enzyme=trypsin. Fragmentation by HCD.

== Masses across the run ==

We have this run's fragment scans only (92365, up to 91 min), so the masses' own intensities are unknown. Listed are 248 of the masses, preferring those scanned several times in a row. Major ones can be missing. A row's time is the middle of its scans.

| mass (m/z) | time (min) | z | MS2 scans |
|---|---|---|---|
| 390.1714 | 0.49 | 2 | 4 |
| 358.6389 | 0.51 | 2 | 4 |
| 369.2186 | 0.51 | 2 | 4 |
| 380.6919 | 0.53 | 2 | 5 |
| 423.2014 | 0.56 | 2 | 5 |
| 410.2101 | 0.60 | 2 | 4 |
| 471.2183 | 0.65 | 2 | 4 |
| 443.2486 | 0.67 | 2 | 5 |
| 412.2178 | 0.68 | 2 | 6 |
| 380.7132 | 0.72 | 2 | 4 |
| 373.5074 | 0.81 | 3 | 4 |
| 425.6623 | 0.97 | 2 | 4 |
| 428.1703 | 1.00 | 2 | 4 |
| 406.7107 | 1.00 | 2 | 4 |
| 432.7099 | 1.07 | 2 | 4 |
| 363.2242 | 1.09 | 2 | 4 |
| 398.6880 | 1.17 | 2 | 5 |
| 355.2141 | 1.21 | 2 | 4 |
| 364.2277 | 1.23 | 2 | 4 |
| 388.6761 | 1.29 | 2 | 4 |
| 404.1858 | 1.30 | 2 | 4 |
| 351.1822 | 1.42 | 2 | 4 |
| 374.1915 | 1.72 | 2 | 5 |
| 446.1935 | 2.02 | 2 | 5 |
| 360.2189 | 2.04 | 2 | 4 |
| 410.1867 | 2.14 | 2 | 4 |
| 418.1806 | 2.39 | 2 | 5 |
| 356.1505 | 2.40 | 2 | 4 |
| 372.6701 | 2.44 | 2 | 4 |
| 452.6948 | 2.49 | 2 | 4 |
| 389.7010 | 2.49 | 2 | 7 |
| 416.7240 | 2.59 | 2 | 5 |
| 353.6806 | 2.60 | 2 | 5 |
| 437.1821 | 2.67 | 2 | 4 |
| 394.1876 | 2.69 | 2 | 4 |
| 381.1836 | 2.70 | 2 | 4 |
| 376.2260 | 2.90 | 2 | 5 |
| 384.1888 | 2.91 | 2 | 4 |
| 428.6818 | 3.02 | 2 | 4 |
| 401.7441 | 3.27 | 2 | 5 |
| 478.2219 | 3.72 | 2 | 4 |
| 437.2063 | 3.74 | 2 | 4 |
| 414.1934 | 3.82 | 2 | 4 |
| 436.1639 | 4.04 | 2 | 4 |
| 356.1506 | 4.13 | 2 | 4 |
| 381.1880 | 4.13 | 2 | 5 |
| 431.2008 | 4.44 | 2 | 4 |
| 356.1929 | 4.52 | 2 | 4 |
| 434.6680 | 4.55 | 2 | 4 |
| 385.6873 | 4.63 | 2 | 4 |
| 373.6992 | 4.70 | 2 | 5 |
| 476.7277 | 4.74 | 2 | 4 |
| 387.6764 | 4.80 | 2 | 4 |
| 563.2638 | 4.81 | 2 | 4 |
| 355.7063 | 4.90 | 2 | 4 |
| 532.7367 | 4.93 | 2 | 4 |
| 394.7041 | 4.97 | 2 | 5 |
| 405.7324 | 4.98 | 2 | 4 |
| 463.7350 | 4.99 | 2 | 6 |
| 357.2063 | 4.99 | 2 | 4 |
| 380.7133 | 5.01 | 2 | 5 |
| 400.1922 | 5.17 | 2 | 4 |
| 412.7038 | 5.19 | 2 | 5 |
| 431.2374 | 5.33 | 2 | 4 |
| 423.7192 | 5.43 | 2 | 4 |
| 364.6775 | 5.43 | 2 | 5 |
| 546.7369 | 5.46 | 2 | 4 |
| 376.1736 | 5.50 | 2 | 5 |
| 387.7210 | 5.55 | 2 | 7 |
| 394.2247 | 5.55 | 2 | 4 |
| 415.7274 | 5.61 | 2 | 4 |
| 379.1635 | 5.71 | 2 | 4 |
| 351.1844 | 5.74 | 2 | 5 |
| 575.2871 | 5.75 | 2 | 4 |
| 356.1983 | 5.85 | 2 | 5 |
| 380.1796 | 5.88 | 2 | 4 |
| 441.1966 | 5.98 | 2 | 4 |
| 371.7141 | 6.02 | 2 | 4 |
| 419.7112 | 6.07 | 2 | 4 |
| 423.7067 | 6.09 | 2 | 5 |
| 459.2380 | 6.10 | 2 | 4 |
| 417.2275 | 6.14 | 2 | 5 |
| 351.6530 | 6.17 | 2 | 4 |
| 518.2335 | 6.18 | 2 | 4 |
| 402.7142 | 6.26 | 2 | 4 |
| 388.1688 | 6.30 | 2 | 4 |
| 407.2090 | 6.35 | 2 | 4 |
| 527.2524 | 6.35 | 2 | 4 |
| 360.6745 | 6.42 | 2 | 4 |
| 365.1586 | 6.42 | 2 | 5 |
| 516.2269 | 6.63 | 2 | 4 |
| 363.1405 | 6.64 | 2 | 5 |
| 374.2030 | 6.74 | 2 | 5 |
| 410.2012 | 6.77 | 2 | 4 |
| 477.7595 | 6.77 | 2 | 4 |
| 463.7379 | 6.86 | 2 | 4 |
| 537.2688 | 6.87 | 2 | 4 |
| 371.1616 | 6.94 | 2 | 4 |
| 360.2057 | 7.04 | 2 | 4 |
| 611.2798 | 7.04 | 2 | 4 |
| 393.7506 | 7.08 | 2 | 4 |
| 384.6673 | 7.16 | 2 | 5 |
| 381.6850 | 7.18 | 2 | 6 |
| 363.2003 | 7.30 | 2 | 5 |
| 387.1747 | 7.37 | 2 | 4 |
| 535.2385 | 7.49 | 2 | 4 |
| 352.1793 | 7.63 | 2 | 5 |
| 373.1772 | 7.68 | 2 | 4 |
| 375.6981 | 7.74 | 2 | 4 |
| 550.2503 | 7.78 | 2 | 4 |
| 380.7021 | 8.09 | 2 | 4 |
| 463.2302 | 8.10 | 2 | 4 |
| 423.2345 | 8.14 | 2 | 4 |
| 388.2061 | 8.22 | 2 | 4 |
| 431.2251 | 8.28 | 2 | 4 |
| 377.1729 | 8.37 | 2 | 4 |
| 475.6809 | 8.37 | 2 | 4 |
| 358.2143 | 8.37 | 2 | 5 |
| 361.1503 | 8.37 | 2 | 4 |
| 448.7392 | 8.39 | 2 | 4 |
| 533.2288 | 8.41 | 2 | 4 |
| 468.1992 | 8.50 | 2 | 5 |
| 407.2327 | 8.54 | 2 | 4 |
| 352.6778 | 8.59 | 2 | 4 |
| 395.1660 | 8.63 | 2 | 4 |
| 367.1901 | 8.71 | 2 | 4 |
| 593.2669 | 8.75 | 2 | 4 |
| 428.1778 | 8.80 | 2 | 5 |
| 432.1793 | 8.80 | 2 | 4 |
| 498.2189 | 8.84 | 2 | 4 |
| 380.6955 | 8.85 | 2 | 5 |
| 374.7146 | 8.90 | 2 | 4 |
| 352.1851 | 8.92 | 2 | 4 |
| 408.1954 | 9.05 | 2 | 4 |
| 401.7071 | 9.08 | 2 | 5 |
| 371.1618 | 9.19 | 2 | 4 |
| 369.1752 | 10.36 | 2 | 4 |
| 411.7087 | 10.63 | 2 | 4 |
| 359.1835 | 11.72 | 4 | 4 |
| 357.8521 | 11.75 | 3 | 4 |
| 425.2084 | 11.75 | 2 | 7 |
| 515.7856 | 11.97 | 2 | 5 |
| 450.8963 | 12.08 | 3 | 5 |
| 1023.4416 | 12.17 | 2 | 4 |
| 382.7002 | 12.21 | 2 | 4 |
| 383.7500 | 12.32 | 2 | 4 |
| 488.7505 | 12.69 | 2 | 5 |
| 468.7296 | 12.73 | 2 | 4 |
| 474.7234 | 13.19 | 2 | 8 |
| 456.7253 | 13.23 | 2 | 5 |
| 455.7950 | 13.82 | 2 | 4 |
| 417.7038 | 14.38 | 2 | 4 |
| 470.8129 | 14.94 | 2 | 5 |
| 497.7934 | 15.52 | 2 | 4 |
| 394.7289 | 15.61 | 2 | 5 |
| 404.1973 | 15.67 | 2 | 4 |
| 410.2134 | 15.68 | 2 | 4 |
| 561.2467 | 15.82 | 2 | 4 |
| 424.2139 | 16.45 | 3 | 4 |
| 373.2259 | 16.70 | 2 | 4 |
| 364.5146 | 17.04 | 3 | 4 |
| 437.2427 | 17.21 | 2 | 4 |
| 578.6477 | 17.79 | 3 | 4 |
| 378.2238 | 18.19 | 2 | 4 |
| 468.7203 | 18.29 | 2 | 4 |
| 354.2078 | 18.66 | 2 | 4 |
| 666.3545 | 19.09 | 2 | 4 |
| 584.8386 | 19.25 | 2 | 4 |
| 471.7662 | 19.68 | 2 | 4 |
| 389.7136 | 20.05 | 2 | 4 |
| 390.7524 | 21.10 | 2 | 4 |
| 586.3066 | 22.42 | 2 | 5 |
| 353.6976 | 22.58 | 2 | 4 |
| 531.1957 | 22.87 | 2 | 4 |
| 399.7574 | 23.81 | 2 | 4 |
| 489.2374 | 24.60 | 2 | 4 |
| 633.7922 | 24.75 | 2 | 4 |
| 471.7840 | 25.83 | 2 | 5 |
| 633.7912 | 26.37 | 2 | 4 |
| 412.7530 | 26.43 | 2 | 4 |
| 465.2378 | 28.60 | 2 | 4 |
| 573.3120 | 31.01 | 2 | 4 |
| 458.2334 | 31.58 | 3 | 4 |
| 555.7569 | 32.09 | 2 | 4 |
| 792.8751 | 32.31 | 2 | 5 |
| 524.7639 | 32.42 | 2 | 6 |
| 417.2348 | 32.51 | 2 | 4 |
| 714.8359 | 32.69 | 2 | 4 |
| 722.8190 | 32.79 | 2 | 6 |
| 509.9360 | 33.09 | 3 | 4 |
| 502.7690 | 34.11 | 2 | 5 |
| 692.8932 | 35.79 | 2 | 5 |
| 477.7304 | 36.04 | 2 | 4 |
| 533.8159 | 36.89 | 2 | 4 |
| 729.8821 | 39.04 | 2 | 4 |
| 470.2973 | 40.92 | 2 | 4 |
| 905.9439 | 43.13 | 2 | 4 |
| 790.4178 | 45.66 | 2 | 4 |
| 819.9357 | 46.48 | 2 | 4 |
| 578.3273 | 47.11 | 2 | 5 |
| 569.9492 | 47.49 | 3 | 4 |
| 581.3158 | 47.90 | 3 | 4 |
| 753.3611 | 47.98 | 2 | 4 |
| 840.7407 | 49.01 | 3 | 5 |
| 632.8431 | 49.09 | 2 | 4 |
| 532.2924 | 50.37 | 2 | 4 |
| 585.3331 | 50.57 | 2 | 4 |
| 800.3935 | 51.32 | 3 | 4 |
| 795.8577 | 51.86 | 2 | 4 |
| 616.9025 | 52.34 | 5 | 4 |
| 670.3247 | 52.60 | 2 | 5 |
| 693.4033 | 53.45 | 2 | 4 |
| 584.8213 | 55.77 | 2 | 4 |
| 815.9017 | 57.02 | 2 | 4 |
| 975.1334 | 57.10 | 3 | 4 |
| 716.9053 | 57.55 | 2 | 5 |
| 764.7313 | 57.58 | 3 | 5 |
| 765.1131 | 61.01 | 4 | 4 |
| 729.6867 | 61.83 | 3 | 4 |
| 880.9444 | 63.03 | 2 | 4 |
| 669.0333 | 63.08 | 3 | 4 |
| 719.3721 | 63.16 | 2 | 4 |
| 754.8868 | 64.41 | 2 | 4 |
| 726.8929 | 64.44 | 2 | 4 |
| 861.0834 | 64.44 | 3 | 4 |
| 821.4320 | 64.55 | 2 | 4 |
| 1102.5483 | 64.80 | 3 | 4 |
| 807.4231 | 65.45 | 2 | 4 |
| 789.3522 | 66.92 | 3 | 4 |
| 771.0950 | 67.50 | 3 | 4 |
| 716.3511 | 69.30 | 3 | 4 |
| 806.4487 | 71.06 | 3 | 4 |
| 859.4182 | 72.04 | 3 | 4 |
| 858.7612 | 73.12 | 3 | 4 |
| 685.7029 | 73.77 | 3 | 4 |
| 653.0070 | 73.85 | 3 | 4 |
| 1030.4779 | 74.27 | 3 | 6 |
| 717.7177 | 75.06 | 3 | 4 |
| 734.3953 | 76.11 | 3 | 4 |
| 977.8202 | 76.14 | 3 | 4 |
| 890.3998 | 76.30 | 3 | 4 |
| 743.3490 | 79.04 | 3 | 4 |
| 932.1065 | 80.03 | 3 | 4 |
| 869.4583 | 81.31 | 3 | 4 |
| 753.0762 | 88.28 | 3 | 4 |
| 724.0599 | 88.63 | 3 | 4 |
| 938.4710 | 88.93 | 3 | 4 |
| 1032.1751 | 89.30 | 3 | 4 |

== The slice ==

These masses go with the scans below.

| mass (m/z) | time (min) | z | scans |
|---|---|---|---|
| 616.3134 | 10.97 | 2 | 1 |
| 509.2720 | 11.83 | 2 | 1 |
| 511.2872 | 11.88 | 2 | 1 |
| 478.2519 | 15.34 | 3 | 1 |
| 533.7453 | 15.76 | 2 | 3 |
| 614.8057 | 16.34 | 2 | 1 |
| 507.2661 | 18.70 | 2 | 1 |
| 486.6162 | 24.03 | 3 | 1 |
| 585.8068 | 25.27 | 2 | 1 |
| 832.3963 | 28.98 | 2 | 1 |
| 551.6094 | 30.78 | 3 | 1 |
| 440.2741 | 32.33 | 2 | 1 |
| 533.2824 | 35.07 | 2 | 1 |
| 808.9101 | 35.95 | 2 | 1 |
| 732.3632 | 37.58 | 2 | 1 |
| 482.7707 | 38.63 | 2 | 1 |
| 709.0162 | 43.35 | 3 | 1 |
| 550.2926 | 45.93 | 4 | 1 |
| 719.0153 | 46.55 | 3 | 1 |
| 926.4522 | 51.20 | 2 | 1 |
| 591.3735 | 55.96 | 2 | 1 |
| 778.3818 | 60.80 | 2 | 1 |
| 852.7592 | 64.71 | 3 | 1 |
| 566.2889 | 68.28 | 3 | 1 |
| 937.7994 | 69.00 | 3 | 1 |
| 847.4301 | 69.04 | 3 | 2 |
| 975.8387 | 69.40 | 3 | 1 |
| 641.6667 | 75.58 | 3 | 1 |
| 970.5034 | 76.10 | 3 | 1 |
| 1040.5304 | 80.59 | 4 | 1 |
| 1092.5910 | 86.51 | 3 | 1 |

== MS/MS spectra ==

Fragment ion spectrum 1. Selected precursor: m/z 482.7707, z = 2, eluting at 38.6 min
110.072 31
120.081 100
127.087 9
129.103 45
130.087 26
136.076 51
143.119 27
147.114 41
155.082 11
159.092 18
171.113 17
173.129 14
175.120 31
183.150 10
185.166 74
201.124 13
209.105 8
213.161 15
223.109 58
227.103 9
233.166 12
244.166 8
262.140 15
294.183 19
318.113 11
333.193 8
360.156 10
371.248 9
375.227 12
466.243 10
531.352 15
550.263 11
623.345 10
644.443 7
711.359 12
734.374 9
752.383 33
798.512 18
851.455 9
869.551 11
Candidate peptides:
* LVETFLDK (prob. 99%)
Marked peaks: 147.11 (y1) | 262.14 (y2) | 375.23 (y3) | 623.35 (y5) | 752.38 (y6) | 851.46 (y7) | 213.16 (b2) | 129.10 (y1-H2O) | 130.09 (y1-NH3) | 734.37 (y6-H2O) | 185.17 (a2) | 120.08 (imm F)

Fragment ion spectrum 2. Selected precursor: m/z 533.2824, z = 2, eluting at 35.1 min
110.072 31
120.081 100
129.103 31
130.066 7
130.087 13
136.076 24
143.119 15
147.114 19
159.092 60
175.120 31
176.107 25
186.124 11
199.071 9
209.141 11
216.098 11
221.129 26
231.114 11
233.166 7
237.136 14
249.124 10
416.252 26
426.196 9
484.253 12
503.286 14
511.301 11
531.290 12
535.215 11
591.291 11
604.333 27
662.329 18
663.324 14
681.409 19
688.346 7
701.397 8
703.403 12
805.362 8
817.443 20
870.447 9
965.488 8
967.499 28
Candidate peptides:
* FTGGISEGIGK (prob. 85%)
Marked peaks: 147.11 (y1) | 503.29 (y5) | 703.40 (y7) | 817.44 (y9) | 249.12 (b2) | 129.10 (y1-H2O) | 130.09 (y1-NH3) | 186.12 (y2-H2O) | 231.11 (b2-H2O) | 221.13 (a2) | 216.10 (int. TGG) | 120.08 (imm F)

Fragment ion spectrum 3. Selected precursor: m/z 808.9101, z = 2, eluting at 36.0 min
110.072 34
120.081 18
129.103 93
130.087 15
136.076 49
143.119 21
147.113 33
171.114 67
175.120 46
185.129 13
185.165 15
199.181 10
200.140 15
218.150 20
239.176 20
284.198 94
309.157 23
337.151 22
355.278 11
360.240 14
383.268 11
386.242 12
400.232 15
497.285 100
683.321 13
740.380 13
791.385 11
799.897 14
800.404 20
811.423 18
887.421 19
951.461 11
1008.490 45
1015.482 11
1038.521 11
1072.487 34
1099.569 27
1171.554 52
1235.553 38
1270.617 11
Candidate peptides:
* NKRAM(ox)AAGPEEVQAK picked at isotope +1 (prob. 35%)
* LLETTFNDHDAALR picked at isotope +1 (prob. 30%)
More than one sequence is compatible with the scan.
Marked peaks (first sequence): 147.11 (y1) | 218.15 (y2) | 800.40 (y7) | 1171.55 (b11) | 1270.62 (b12) | 129.10 (y1-H2O) | 130.09 (y1-NH3) | 200.14 (y2-H2O) | 799.90 (parent-NH3 2+)

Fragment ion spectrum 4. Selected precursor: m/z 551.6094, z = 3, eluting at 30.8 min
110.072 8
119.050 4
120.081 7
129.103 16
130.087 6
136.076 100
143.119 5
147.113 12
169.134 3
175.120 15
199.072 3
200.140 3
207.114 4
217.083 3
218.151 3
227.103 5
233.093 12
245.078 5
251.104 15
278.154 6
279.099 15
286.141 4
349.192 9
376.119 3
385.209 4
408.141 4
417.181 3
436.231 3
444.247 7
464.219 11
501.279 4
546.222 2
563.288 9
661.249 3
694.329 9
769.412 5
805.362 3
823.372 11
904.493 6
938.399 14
Candidate peptides:
* IHFHDFMLNVHSR (prob. 60%)
Marked peaks: 175.12 (y1) | 110.07 (imm H) | 120.08 (imm F)
Apparently also in the isolation window: YDEMVDAMK, charge 2, m/z 551.23; its peaks: 147.11 (y1) | 278.15 (y2) | 279.10 (b2) | 349.19 (y3) | 408.14 (b3) | 464.22 (y4) | 563.29 (y5) | 694.33 (y6) | 823.37 (y7) | 938.40 (y8)

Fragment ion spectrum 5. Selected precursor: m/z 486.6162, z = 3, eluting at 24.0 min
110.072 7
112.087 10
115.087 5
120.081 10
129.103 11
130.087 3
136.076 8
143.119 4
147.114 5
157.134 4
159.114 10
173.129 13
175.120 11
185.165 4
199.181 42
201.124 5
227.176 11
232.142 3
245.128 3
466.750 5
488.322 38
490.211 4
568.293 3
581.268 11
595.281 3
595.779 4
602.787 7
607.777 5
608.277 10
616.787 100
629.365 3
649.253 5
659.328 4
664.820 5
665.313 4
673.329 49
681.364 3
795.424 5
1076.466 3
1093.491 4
Candidate peptides:
* SLLVIHNIAHQGR (prob. 90%)
Marked peaks: 175.12 (y1) | 232.14 (y2) | 568.29 (y5) | 795.42 (y7) | 466.75 (y8 2+) | 629.37 (y11 2+) | 201.12 (b2) | 173.13 (a2) | 110.07 (imm H) | 112.09 (imm R-NH3)

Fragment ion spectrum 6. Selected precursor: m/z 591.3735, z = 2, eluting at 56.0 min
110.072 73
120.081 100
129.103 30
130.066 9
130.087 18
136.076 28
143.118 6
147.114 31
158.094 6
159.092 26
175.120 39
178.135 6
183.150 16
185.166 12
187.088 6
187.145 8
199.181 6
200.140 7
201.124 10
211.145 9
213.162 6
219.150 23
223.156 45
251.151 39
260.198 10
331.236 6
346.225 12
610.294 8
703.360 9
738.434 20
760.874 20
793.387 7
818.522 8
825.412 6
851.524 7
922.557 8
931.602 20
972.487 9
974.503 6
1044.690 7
Candidate peptides:
* HLLFLNLAIK (prob. 99%)
Marked peaks: 147.11 (y1) | 260.20 (y2) | 331.24 (y3) | 818.52 (y7) | 931.60 (y8) | 1044.69 (y9) | 251.15 (b2) | 738.43 (b6) | 851.52 (b7) | 922.56 (b8) | 129.10 (y1-H2O) | 130.09 (y1-NH3) | 346.23 (b3-H2O) | 223.16 (a2) | 110.07 (imm H) | 120.08 (imm F)

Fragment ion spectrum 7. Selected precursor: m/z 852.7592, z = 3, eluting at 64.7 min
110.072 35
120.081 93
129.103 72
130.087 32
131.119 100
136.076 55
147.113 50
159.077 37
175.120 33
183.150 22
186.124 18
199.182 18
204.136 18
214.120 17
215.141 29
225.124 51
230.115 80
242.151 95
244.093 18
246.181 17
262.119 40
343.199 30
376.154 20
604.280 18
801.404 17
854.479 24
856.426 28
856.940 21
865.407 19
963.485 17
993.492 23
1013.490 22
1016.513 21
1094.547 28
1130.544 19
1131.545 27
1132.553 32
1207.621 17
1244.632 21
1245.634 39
Candidate peptides:
* LQENFNVLDFELTKEDM(ox)DLVK (prob. 90%)
Marked peaks: 147.11 (y1) | 246.18 (y2) | 865.41 (y7) | 993.49 (y8) | 1094.55 (y9) | 1207.62 (y10) | 856.43 (y14 2+) | 242.15 (b2) | 129.10 (y1-H2O) | 130.09 (y1-NH3) | 801.40 (y7-CH4SO) | 225.12 (b2-NH3) | 343.20 (a3) | 376.15 (int. M(ox)DL) | 120.08 (imm F)

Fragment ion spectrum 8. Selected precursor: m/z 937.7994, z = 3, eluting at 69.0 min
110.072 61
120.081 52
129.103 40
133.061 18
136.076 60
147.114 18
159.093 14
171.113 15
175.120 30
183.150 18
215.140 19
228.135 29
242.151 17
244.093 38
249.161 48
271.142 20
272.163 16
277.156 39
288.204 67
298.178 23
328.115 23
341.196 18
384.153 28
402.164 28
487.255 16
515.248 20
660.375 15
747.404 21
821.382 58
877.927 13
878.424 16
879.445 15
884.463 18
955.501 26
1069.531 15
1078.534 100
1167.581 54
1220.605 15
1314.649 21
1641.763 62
Candidate peptides:
* DQTGIVQITTLPDDFPDAHSAVSDLR (prob. 99%)
Marked peaks: 175.12 (y1) | 288.20 (y2) | 660.38 (y6) | 747.40 (y7) | 884.46 (y8) | 955.50 (y9) | 1167.58 (y11) | 1314.65 (y12) | 1641.76 (y15) | 821.38 (y15 2+) | 877.93 (y16 2+) | 244.09 (b2) | 402.16 (b4) | 515.25 (b5) | 328.12 (b3-NH3) | 384.15 (b4-H2O) | 487.26 (a5) | 171.11 (int. GI) | 215.14 (int. IT) | 228.14 (int. VQ) | 242.15 (int. QI) | 272.16 (int. TGI) | 110.07 (imm H) | 120.08 (imm F) | 878.42 (y16 2+ M+1)

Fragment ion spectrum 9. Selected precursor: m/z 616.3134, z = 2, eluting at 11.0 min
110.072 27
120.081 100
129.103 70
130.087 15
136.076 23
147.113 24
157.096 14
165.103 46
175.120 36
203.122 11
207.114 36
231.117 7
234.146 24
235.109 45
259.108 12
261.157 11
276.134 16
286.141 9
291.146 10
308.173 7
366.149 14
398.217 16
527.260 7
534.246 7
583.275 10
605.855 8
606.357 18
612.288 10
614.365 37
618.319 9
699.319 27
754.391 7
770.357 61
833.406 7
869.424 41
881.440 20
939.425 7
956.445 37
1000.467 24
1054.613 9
Candidate peptides:
* GVEIQDKDEAK (prob. 90%)
Marked peaks: 147.11 (y1) | 833.41 (y7) | 157.10 (b2) | 286.14 (b3) | 130.09 (y1-NH3) | 534.25 (b10-H2O 2+) | 129.10 (a2)

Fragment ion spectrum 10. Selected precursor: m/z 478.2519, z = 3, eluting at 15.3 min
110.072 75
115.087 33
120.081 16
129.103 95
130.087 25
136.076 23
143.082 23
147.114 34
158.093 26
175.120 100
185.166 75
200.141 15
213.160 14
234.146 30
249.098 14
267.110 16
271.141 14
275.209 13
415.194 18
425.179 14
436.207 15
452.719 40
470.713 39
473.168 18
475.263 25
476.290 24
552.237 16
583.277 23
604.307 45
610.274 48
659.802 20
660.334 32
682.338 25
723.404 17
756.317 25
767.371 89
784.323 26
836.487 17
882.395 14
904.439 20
Candidate peptides:
* IGSDSHLGEVYKK (prob. 99%)
Marked peaks: 147.11 (y1) | 275.21 (y2) | 723.40 (y6) | 836.49 (y7) | 660.33 (y12 2+) | 767.37 (b8) | 129.10 (y1-H2O) | 130.09 (y1-NH3) | 110.07 (imm H) | 136.08 (imm Y)

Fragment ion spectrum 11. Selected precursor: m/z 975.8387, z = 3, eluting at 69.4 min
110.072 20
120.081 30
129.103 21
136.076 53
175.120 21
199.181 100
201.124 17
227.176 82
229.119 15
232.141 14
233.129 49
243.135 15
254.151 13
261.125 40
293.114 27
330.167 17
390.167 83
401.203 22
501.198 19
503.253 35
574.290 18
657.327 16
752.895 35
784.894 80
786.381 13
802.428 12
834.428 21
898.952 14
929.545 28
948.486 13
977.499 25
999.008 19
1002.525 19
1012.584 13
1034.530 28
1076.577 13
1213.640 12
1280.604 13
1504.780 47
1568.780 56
Candidate peptides:
* LLEPYEIATVEVPEEHM(ox)GSVVELLGR (prob. 90%)
Marked peaks: 175.12 (y1) | 232.14 (y2) | 929.55 (y9) | 1076.58 (y10) | 1213.64 (y11) | 1568.78 (y14) | 784.89 (y14 2+) | 834.43 (y15 2+) | 898.95 (y16 2+) | 948.49 (y17 2+) | 999.01 (y18 2+) | 1034.53 (y19 2+) | 227.18 (b2) | 1012.58 (y10-CH4SO) | 1504.78 (y14-CH4SO) | 752.90 (y14-CH4SO 2+) | 802.43 (y15-CH4SO 2+) | 1002.53 (y19-CH4SO 2+) | 199.18 (a2) | 201.12 (int. TV) | 229.12 (int. VE) | 233.13 (int. PY-CO) | 243.14 (int. LE) | 261.13 (int. PY) | 293.11 (int. YE) | 330.17 (int. TVE) | 390.17 (int. EPY) | 401.20 (int. ATVE) | 503.25 (int. LEPY) | 574.29 (int. PYEIA) | 110.07 (imm H) | 136.08 (imm Y)

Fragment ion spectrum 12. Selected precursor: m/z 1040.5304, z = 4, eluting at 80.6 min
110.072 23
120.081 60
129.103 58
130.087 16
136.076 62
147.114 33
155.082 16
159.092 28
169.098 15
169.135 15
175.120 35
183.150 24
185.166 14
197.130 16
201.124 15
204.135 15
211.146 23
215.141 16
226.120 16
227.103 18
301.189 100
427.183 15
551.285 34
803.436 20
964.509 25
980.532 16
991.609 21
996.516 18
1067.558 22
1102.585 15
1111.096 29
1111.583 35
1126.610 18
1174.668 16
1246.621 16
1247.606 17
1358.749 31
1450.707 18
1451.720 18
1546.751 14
Candidate peptides:
* APEEALMILVPEAYQNHPTLSIKYPEVLDFYNYYK (prob. 60%)
Marked peaks: 147.11 (y1) | 1450.71 (y11) | 1546.75 (y25 2+) | 169.10 (b2) | 427.18 (b4) | 129.10 (y1-H2O) | 130.09 (y1-NH3) | 110.07 (imm H) | 120.08 (imm F) | 136.08 (imm Y) | 1451.72 (y11 M+1)

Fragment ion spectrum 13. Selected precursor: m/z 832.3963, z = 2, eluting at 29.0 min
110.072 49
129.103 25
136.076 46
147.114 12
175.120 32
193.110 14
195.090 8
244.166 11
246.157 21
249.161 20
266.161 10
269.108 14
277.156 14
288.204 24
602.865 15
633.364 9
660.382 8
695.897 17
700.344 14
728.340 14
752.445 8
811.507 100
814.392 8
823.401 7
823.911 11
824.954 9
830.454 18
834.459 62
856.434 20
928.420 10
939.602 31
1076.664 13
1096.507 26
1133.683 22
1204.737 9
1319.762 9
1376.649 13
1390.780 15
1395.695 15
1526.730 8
Candidate peptides:
* HMDGSGVNTYTLVNR (prob. 60%)
Marked peaks: 175.12 (y1) | 1395.70 (y13) | 1526.73 (y14) | 269.11 (b2) | 823.40 (parent-H2O 2+) | 110.07 (imm H) | 136.08 (imm Y)

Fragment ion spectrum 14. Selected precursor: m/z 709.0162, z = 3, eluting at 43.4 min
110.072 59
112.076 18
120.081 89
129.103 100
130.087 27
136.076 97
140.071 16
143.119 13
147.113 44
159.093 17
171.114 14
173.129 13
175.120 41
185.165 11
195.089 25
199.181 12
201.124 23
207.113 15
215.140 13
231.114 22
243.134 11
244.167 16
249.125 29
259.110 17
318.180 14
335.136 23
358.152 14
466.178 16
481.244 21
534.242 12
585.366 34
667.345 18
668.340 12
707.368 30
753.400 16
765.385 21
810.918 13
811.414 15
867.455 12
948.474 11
Candidate peptides:
* EFDLDGNRVNQGISVYGNK (prob. 90%)
Marked peaks: 147.11 (y1) | 318.18 (y3) | 481.24 (y4) | 667.35 (y6) | 753.40 (y14 2+) | 810.92 (y15 2+) | 867.46 (y16 2+) | 129.10 (y1-H2O) | 130.09 (y1-NH3) | 259.11 (b2-H2O) | 249.13 (a2) | 335.14 (int. YGN) | 120.08 (imm F) | 136.08 (imm Y) | 811.41 (y15 2+ M+1)

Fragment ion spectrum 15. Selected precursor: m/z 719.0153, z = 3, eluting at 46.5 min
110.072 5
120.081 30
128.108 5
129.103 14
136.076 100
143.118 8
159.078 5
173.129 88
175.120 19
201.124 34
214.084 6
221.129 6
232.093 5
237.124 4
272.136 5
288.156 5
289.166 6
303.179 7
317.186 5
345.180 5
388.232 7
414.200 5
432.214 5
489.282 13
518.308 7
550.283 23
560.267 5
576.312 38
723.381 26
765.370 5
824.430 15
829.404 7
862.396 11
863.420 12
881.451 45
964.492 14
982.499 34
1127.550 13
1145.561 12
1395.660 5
Candidate peptides:
* TVSSGISGASYYTGTFSTVNR (prob. 99%)
Marked peaks: 175.12 (y1) | 289.17 (y2) | 388.23 (y3) | 489.28 (y4) | 576.31 (y5) | 723.38 (y6) | 824.43 (y7) | 881.45 (y8) | 982.50 (y9) | 1145.56 (y10) | 1395.66 (y12) | 201.12 (b2) | 288.16 (b3) | 432.21 (b5) | 272.14 (y2-NH3) | 964.49 (y9-H2O) | 1127.55 (y10-H2O) | 414.20 (b5-H2O) | 829.40 (b10-H2O) | 173.13 (a2) | 159.08 (int. AS) | 214.08 (int. SSG-H2O) | 232.09 (int. SSG) | 345.18 (int. SSGI) | 120.08 (imm F) | 136.08 (imm Y)

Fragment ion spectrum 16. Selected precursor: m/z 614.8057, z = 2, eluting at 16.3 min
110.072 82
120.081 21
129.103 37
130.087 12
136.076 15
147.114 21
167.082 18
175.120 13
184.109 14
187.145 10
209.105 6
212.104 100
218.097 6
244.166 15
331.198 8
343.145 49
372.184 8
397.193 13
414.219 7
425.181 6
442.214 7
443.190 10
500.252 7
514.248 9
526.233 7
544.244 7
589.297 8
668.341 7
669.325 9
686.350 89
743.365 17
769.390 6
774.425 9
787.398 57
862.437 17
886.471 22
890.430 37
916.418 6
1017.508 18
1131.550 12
Candidate peptides:
* PNMVTPGSNSPK (prob. 99%)
Marked peaks: 147.11 (y1) | 244.17 (y2) | 331.20 (y3) | 589.30 (y6) | 686.35 (y7) | 787.40 (y8) | 886.47 (y9) | 1017.51 (y10) | 1131.55 (y11) | 212.10 (b2) | 343.15 (b3) | 442.21 (b4) | 129.10 (y1-H2O) | 130.09 (y1-NH3) | 668.34 (y7-H2O) | 669.33 (y7-NH3) | 769.39 (y8-H2O) | 500.25 (y10-H2O 2+) | 526.23 (b5-NH3) | 184.11 (a2) | 414.22 (a4) | 443.19 (int. PGSNS)

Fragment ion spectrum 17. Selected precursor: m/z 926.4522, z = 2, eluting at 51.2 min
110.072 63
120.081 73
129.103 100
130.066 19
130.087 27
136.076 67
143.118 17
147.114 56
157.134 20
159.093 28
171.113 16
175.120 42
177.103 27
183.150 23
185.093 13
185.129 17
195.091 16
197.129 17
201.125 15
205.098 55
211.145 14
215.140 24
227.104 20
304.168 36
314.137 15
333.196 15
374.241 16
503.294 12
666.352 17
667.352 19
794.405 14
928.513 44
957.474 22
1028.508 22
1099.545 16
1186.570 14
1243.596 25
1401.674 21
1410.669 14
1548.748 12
Candidate peptides:
* GFVFGTGSAAYQYEGAVK (prob. 99%)
Marked peaks: 147.11 (y1) | 374.24 (y4) | 503.29 (y5) | 666.35 (y6) | 794.41 (y7) | 957.47 (y8) | 1028.51 (y9) | 1099.55 (y10) | 1243.60 (y12) | 1401.67 (y14) | 1548.75 (y15) | 205.10 (b2) | 304.17 (b3) | 1186.57 (b12) | 129.10 (y1-H2O) | 130.09 (y1-NH3) | 177.10 (a2) | 143.12 (int. AV-CO) | 171.11 (int. AV) | 120.08 (imm F) | 136.08 (imm Y)

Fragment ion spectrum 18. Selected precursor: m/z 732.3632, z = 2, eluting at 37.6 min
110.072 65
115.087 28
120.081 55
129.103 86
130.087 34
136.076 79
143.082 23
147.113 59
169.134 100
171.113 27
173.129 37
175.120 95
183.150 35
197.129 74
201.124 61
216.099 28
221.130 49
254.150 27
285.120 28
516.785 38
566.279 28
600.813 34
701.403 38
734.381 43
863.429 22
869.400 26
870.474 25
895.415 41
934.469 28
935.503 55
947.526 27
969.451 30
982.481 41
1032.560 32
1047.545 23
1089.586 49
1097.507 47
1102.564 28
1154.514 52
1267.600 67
Candidate peptides:
* PVLGGSEEYPYPR (prob. 80%)
Marked peaks: 175.12 (y1) | 1154.51 (y10) | 1267.60 (y11) | 197.13 (b2) | 169.13 (a2) | 136.08 (imm Y)

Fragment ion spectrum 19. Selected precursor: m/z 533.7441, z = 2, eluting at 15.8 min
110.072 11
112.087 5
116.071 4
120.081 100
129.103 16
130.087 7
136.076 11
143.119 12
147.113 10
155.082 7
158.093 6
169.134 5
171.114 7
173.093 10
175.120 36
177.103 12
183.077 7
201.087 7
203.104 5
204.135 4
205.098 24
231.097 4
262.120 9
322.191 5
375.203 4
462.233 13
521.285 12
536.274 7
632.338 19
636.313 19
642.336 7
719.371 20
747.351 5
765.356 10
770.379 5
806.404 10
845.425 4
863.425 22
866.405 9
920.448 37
Candidate peptides:
* EATEDAQFR (prob. 99%)
Marked peaks: 175.12 (y1) | 322.19 (y2) | 521.29 (y4) | 636.31 (y5) | 765.36 (y6) | 866.41 (y7) | 201.09 (b2) | 158.09 (y1-NH3) | 747.35 (y6-H2O) | 183.08 (b2-H2O) | 173.09 (a2) | 203.10 (int. TE-CO) | 231.10 (int. TE) | 112.09 (imm R-NH3) | 120.08 (imm F)

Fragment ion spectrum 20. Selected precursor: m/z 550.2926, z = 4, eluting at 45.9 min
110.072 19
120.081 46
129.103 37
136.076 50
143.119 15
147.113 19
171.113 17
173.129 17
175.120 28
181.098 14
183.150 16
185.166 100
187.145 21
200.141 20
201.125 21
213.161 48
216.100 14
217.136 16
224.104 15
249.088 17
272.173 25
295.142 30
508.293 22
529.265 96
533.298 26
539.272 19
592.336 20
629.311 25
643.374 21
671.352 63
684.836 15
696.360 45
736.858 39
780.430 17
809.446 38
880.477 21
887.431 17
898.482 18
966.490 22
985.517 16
Candidate peptides:
* LVVIGMISQYQGEHGWKPR (prob. 99%)
Marked peaks: 175.12 (y1) | 272.17 (y2) | 643.37 (y5) | 780.43 (y6) | 966.49 (y8) | 629.31 (y10 2+) | 736.86 (y12 2+) | 529.27 (y13 3+) | 887.43 (y15 2+) | 213.16 (b2) | 539.27 (y9-NH3 2+) | 185.17 (a2) | 143.12 (int. IG-CO) | 171.11 (int. IG) | 173.13 (int. IS-CO) | 201.13 (int. IS) | 216.10 (int. SQ) | 110.07 (imm H) | 136.08 (imm Y)

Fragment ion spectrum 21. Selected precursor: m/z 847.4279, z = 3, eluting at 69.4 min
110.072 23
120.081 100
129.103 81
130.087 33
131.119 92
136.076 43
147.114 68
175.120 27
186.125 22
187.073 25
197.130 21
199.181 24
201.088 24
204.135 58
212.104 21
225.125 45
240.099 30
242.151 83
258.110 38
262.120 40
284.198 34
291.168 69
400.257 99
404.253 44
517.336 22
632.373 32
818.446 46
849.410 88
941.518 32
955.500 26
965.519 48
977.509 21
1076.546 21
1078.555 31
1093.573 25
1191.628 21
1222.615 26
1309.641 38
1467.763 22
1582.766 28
Compared with scan 7, this peptide measures about 15.99 Da lighter. Recurring here: scan 7's b2 and y1. Shifted by that mass: that scan's y7 to 849.41, y8 to 977.51, y9 to 1078.56, y10 to 1191.63.
Candidate peptides:
* LQENFNVLDFELTKEDMDLVK (prob. 90%)
Marked peaks: 147.11 (y1) | 849.41 (y7) | 977.51 (y8) | 1078.56 (y9) | 1191.63 (y10) | 1467.76 (y12) | 1582.77 (y13) | 242.15 (b2) | 129.10 (y1-H2O) | 130.09 (y1-NH3) | 1076.55 (y18-H2O 2+) | 225.13 (b2-NH3) | 120.08 (imm F)

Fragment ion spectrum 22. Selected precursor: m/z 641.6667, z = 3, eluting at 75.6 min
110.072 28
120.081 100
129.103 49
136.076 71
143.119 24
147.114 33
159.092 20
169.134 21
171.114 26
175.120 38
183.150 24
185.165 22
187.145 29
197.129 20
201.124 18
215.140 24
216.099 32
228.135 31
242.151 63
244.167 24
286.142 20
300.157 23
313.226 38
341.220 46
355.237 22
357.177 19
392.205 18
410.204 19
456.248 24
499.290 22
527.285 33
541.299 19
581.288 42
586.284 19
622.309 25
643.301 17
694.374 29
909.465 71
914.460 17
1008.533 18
Candidate peptides:
* TEQQVSQLVSQLFQMR picked at isotope +1 (prob. 90%)
Marked peaks: 175.12 (y1) | 581.29 (y4) | 694.37 (y5) | 909.47 (y7) | 1008.53 (y8) | 586.28 (b5) | 914.46 (b8) | 341.22 (int. QLV) | 120.08 (imm F)

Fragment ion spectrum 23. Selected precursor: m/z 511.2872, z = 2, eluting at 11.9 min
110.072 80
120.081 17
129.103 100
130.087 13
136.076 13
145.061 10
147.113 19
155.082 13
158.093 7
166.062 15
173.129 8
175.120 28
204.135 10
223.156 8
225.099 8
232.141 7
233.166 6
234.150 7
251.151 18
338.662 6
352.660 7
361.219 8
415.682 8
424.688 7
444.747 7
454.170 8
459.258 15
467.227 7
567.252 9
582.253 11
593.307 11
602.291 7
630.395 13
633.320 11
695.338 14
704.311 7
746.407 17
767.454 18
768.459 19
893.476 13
Candidate peptides:
* KFLSSPSQK (prob. 99%)
Marked peaks: 147.11 (y1) | 459.26 (y4) | 633.32 (y6) | 746.41 (y7) | 893.48 (y8) | 129.10 (y1-H2O) | 130.09 (y1-NH3) | 120.08 (imm F)

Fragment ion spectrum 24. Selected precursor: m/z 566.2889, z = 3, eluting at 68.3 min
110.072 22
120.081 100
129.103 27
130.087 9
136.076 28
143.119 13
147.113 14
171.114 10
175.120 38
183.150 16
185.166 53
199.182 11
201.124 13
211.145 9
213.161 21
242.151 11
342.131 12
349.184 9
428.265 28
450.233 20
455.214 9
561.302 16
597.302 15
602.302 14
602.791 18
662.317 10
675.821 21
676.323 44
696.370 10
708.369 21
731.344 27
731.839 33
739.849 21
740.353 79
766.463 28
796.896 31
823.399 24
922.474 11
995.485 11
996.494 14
Candidate peptides:
* QLYQEIVDFSEGLR (prob. 99%)
Marked peaks: 175.12 (y1) | 561.30 (y5) | 708.37 (y6) | 823.40 (y7) | 922.47 (y8) | 242.15 (b2) | 662.32 (b5) | 120.08 (imm F) | 136.08 (imm Y)

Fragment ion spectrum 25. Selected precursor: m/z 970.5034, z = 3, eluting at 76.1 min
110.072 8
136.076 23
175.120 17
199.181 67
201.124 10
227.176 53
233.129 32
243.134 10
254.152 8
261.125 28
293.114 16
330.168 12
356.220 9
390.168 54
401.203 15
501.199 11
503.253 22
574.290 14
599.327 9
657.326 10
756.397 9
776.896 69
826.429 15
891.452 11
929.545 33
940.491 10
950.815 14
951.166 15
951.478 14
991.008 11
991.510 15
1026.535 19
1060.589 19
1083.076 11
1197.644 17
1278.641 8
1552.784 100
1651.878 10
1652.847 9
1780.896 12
Relative to scan 11, the neutral mass is about 16.01 Da lighter. Recurring here: that scan's b2, y1 and y9. Moved by the same mass, divided by the ion's charge: that scan's y10 to 1060.59, y11 to 1197.64, y14 to 1552.78, y14 2+ to 776.90, y15 2+ to 826.43.
Candidate peptides:
* LLEPYEIATVEVPEEHMGSVVELLGR (prob. 99%)
Marked peaks: 175.12 (y1) | 929.55 (y9) | 1060.59 (y10) | 1197.64 (y11) | 599.33 (y11 2+) | 1552.78 (y14) | 776.90 (y14 2+) | 826.43 (y15 2+) | 1780.90 (y16) | 940.49 (y17 2+) | 991.01 (y18 2+) | 1026.54 (y19 2+) | 1083.08 (y20 2+) | 227.18 (b2) | 356.22 (b3) | 199.18 (a2) | 201.12 (int. TV) | 233.13 (int. PY-CO) | 243.13 (int. LE) | 261.13 (int. PY) | 293.11 (int. YE) | 330.17 (int. TVE) | 390.17 (int. EPY) | 401.20 (int. ATVE) | 503.25 (int. LEPY) | 574.29 (int. PYEIA) | 110.07 (imm H) | 136.08 (imm Y) | 991.51 (y18 2+ M+1)

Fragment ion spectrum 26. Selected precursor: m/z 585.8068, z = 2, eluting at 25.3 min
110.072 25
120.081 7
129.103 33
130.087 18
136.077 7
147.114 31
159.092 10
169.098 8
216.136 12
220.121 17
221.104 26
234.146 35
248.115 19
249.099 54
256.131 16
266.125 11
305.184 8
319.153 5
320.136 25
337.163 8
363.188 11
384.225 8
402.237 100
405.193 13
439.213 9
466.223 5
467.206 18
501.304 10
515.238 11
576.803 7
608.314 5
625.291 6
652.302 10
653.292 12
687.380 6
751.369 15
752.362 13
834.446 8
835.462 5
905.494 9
Candidate peptides:
* QHAFWVPASK (prob. 99%)
Marked peaks: 147.11 (y1) | 234.15 (y2) | 305.18 (y3) | 402.24 (y4) | 501.30 (y5) | 687.38 (y6) | 834.45 (y7) | 905.49 (y8) | 266.13 (b2) | 337.16 (b3) | 129.10 (y1-H2O) | 130.09 (y1-NH3) | 216.14 (y2-H2O) | 384.23 (y4-H2O) | 248.12 (b2-H2O) | 249.10 (b2-NH3) | 319.15 (b3-H2O) | 320.14 (b3-NH3) | 466.22 (b4-H2O) | 467.21 (b4-NH3) | 652.30 (b5-H2O) | 653.29 (b5-NH3) | 751.37 (b6-H2O) | 752.36 (b6-NH3) | 576.80 (parent-H2O 2+) | 169.10 (int. PA) | 256.13 (int. PAS) | 405.19 (int. AFW) | 110.07 (imm H) | 120.08 (imm F) | 159.09 (imm W)

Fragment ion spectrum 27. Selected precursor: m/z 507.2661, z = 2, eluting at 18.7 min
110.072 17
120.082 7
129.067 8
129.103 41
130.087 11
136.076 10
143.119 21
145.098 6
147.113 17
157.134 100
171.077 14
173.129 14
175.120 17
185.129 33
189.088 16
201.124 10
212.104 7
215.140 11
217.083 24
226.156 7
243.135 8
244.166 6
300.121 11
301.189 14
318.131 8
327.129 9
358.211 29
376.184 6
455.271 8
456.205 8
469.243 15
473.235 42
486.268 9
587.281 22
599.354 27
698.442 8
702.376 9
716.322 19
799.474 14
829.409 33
Candidate peptides:
* AILENPNDK (prob. 99%)
Marked peaks: 147.11 (y1) | 376.18 (y3) | 473.24 (y4) | 587.28 (y5) | 716.32 (y6) | 829.41 (y7) | 185.13 (b2) | 129.10 (y1-H2O) | 130.09 (y1-NH3) | 157.13 (a2) | 212.10 (int. NP) | 215.14 (int. LE-CO) | 243.14 (int. LE) | 327.13 (int. PND)

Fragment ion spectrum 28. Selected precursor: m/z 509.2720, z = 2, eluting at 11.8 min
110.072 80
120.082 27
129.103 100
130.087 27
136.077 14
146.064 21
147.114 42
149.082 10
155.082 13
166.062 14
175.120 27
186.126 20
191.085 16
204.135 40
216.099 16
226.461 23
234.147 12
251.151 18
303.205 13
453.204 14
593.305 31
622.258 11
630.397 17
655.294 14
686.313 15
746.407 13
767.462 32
Candidate peptides: unassigned

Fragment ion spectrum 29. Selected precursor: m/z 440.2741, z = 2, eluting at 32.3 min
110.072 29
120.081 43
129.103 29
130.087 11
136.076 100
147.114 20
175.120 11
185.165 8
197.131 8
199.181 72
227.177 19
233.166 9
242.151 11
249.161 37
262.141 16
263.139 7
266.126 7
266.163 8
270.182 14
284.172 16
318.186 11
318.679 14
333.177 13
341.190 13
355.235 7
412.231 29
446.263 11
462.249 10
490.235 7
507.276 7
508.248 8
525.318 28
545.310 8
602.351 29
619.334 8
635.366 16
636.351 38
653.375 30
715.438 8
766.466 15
Candidate peptides:
* LLQIAGHK (prob. 99%)
Marked peaks: 147.11 (y1) | 284.17 (y2) | 341.19 (y3) | 412.23 (y4) | 525.32 (y5) | 653.38 (y6) | 766.47 (y7) | 227.18 (b2) | 355.24 (b3) | 129.10 (y1-H2O) | 130.09 (y1-NH3) | 266.16 (y2-H2O) | 636.35 (y6-NH3) | 318.68 (y6-NH3 2+) | 199.18 (a2) | 242.15 (int. LQ) | 266.13 (int. AGH) | 110.07 (imm H)

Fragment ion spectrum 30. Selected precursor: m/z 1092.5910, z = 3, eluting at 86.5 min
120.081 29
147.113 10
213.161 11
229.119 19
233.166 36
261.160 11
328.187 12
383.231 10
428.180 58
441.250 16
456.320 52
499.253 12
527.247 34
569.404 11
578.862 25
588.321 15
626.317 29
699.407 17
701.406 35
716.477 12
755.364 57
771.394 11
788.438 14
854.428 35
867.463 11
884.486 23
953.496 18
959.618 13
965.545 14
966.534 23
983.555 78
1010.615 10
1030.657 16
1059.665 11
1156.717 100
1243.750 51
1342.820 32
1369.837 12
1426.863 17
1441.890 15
Candidate peptides:
* FIDNTDPAGIDHQIAQLGPELASTLVIVISK (prob. 60%)
Marked peaks: 147.11 (y1) | 959.62 (y9) | 1030.66 (y10) | 1369.84 (y13) | 1426.86 (y14) | 261.16 (b2) | 233.17 (a2) | 120.08 (imm F)

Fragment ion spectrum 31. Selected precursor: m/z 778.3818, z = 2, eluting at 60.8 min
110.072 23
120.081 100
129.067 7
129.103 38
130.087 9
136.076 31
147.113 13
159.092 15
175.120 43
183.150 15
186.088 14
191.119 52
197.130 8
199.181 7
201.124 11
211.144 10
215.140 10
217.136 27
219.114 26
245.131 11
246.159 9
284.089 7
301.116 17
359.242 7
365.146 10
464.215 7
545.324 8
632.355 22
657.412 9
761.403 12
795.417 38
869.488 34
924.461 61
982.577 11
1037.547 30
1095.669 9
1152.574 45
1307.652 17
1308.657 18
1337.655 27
Candidate peptides:
* AFGQDIEYSWLAR (prob. 99%)
Marked peaks: 175.12 (y1) | 246.16 (y2) | 359.24 (y3) | 545.32 (y4) | 632.36 (y5) | 795.42 (y6) | 924.46 (y7) | 1037.55 (y8) | 1152.57 (y9) | 1337.66 (y11) | 219.11 (b2) | 191.12 (a2) | 186.09 (int. GQ) | 301.12 (int. GQD) | 120.08 (imm F) | 136.08 (imm Y) | 159.09 (imm W)

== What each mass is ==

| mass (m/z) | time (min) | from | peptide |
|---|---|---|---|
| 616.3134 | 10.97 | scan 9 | GVEIQDKDEAK |
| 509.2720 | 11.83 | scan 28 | no label |
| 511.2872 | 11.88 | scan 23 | KFLSSPSQK |
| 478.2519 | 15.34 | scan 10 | IGSDSHLGEVYKK |
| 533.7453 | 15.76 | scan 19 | EATEDAQFR |
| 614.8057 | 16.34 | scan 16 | PNMVTPGSNSPK |
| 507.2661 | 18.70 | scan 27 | AILENPNDK |
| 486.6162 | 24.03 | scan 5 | SLLVIHNIAHQGR |
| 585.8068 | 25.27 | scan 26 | QHAFWVPASK |
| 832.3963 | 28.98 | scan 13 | HMDGSGVNTYTLVNR (uncertain) |
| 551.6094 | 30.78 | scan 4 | IHFHDFMLNVHSR (uncertain) |
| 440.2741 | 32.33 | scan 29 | LLQIAGHK |
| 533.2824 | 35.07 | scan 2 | FTGGISEGIGK |
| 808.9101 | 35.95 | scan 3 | NKRAM(ox)AAGPEEVQAK picked at isotope +1 (only a guess) |
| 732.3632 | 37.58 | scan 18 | PVLGGSEEYPYPR (uncertain) |
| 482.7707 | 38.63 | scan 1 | LVETFLDK |
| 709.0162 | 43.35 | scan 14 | EFDLDGNRVNQGISVYGNK |
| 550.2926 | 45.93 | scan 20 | LVVIGMISQYQGEHGWKPR |
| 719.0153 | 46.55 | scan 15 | TVSSGISGASYYTGTFSTVNR |
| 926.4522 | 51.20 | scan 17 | GFVFGTGSAAYQYEGAVK |
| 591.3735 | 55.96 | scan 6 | HLLFLNLAIK |
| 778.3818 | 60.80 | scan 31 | AFGQDIEYSWLAR |
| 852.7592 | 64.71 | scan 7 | LQENFNVLDFELTKEDM(ox)DLVK |
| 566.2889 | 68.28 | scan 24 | QLYQEIVDFSEGLR |
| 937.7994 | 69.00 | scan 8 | DQTGIVQITTLPDDFPDAHSAVSDLR |
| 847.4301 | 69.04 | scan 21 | LQENFNVLDFELTKEDMDLVK |
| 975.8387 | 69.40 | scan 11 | LLEPYEIATVEVPEEHM(ox)GSVVELLGR |
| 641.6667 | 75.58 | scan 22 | TEQQVSQLVSQLFQMR picked at isotope +1 |
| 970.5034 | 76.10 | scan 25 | LLEPYEIATVEVPEEHMGSVVELLGR |
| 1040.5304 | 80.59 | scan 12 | APEEALMILVPEAYQNHPTLSIKYPEVLDFYNYYK (uncertain) |
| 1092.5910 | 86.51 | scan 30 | FIDNTDPAGIDHQIAQLGPELASTLVIVISK (uncertain) |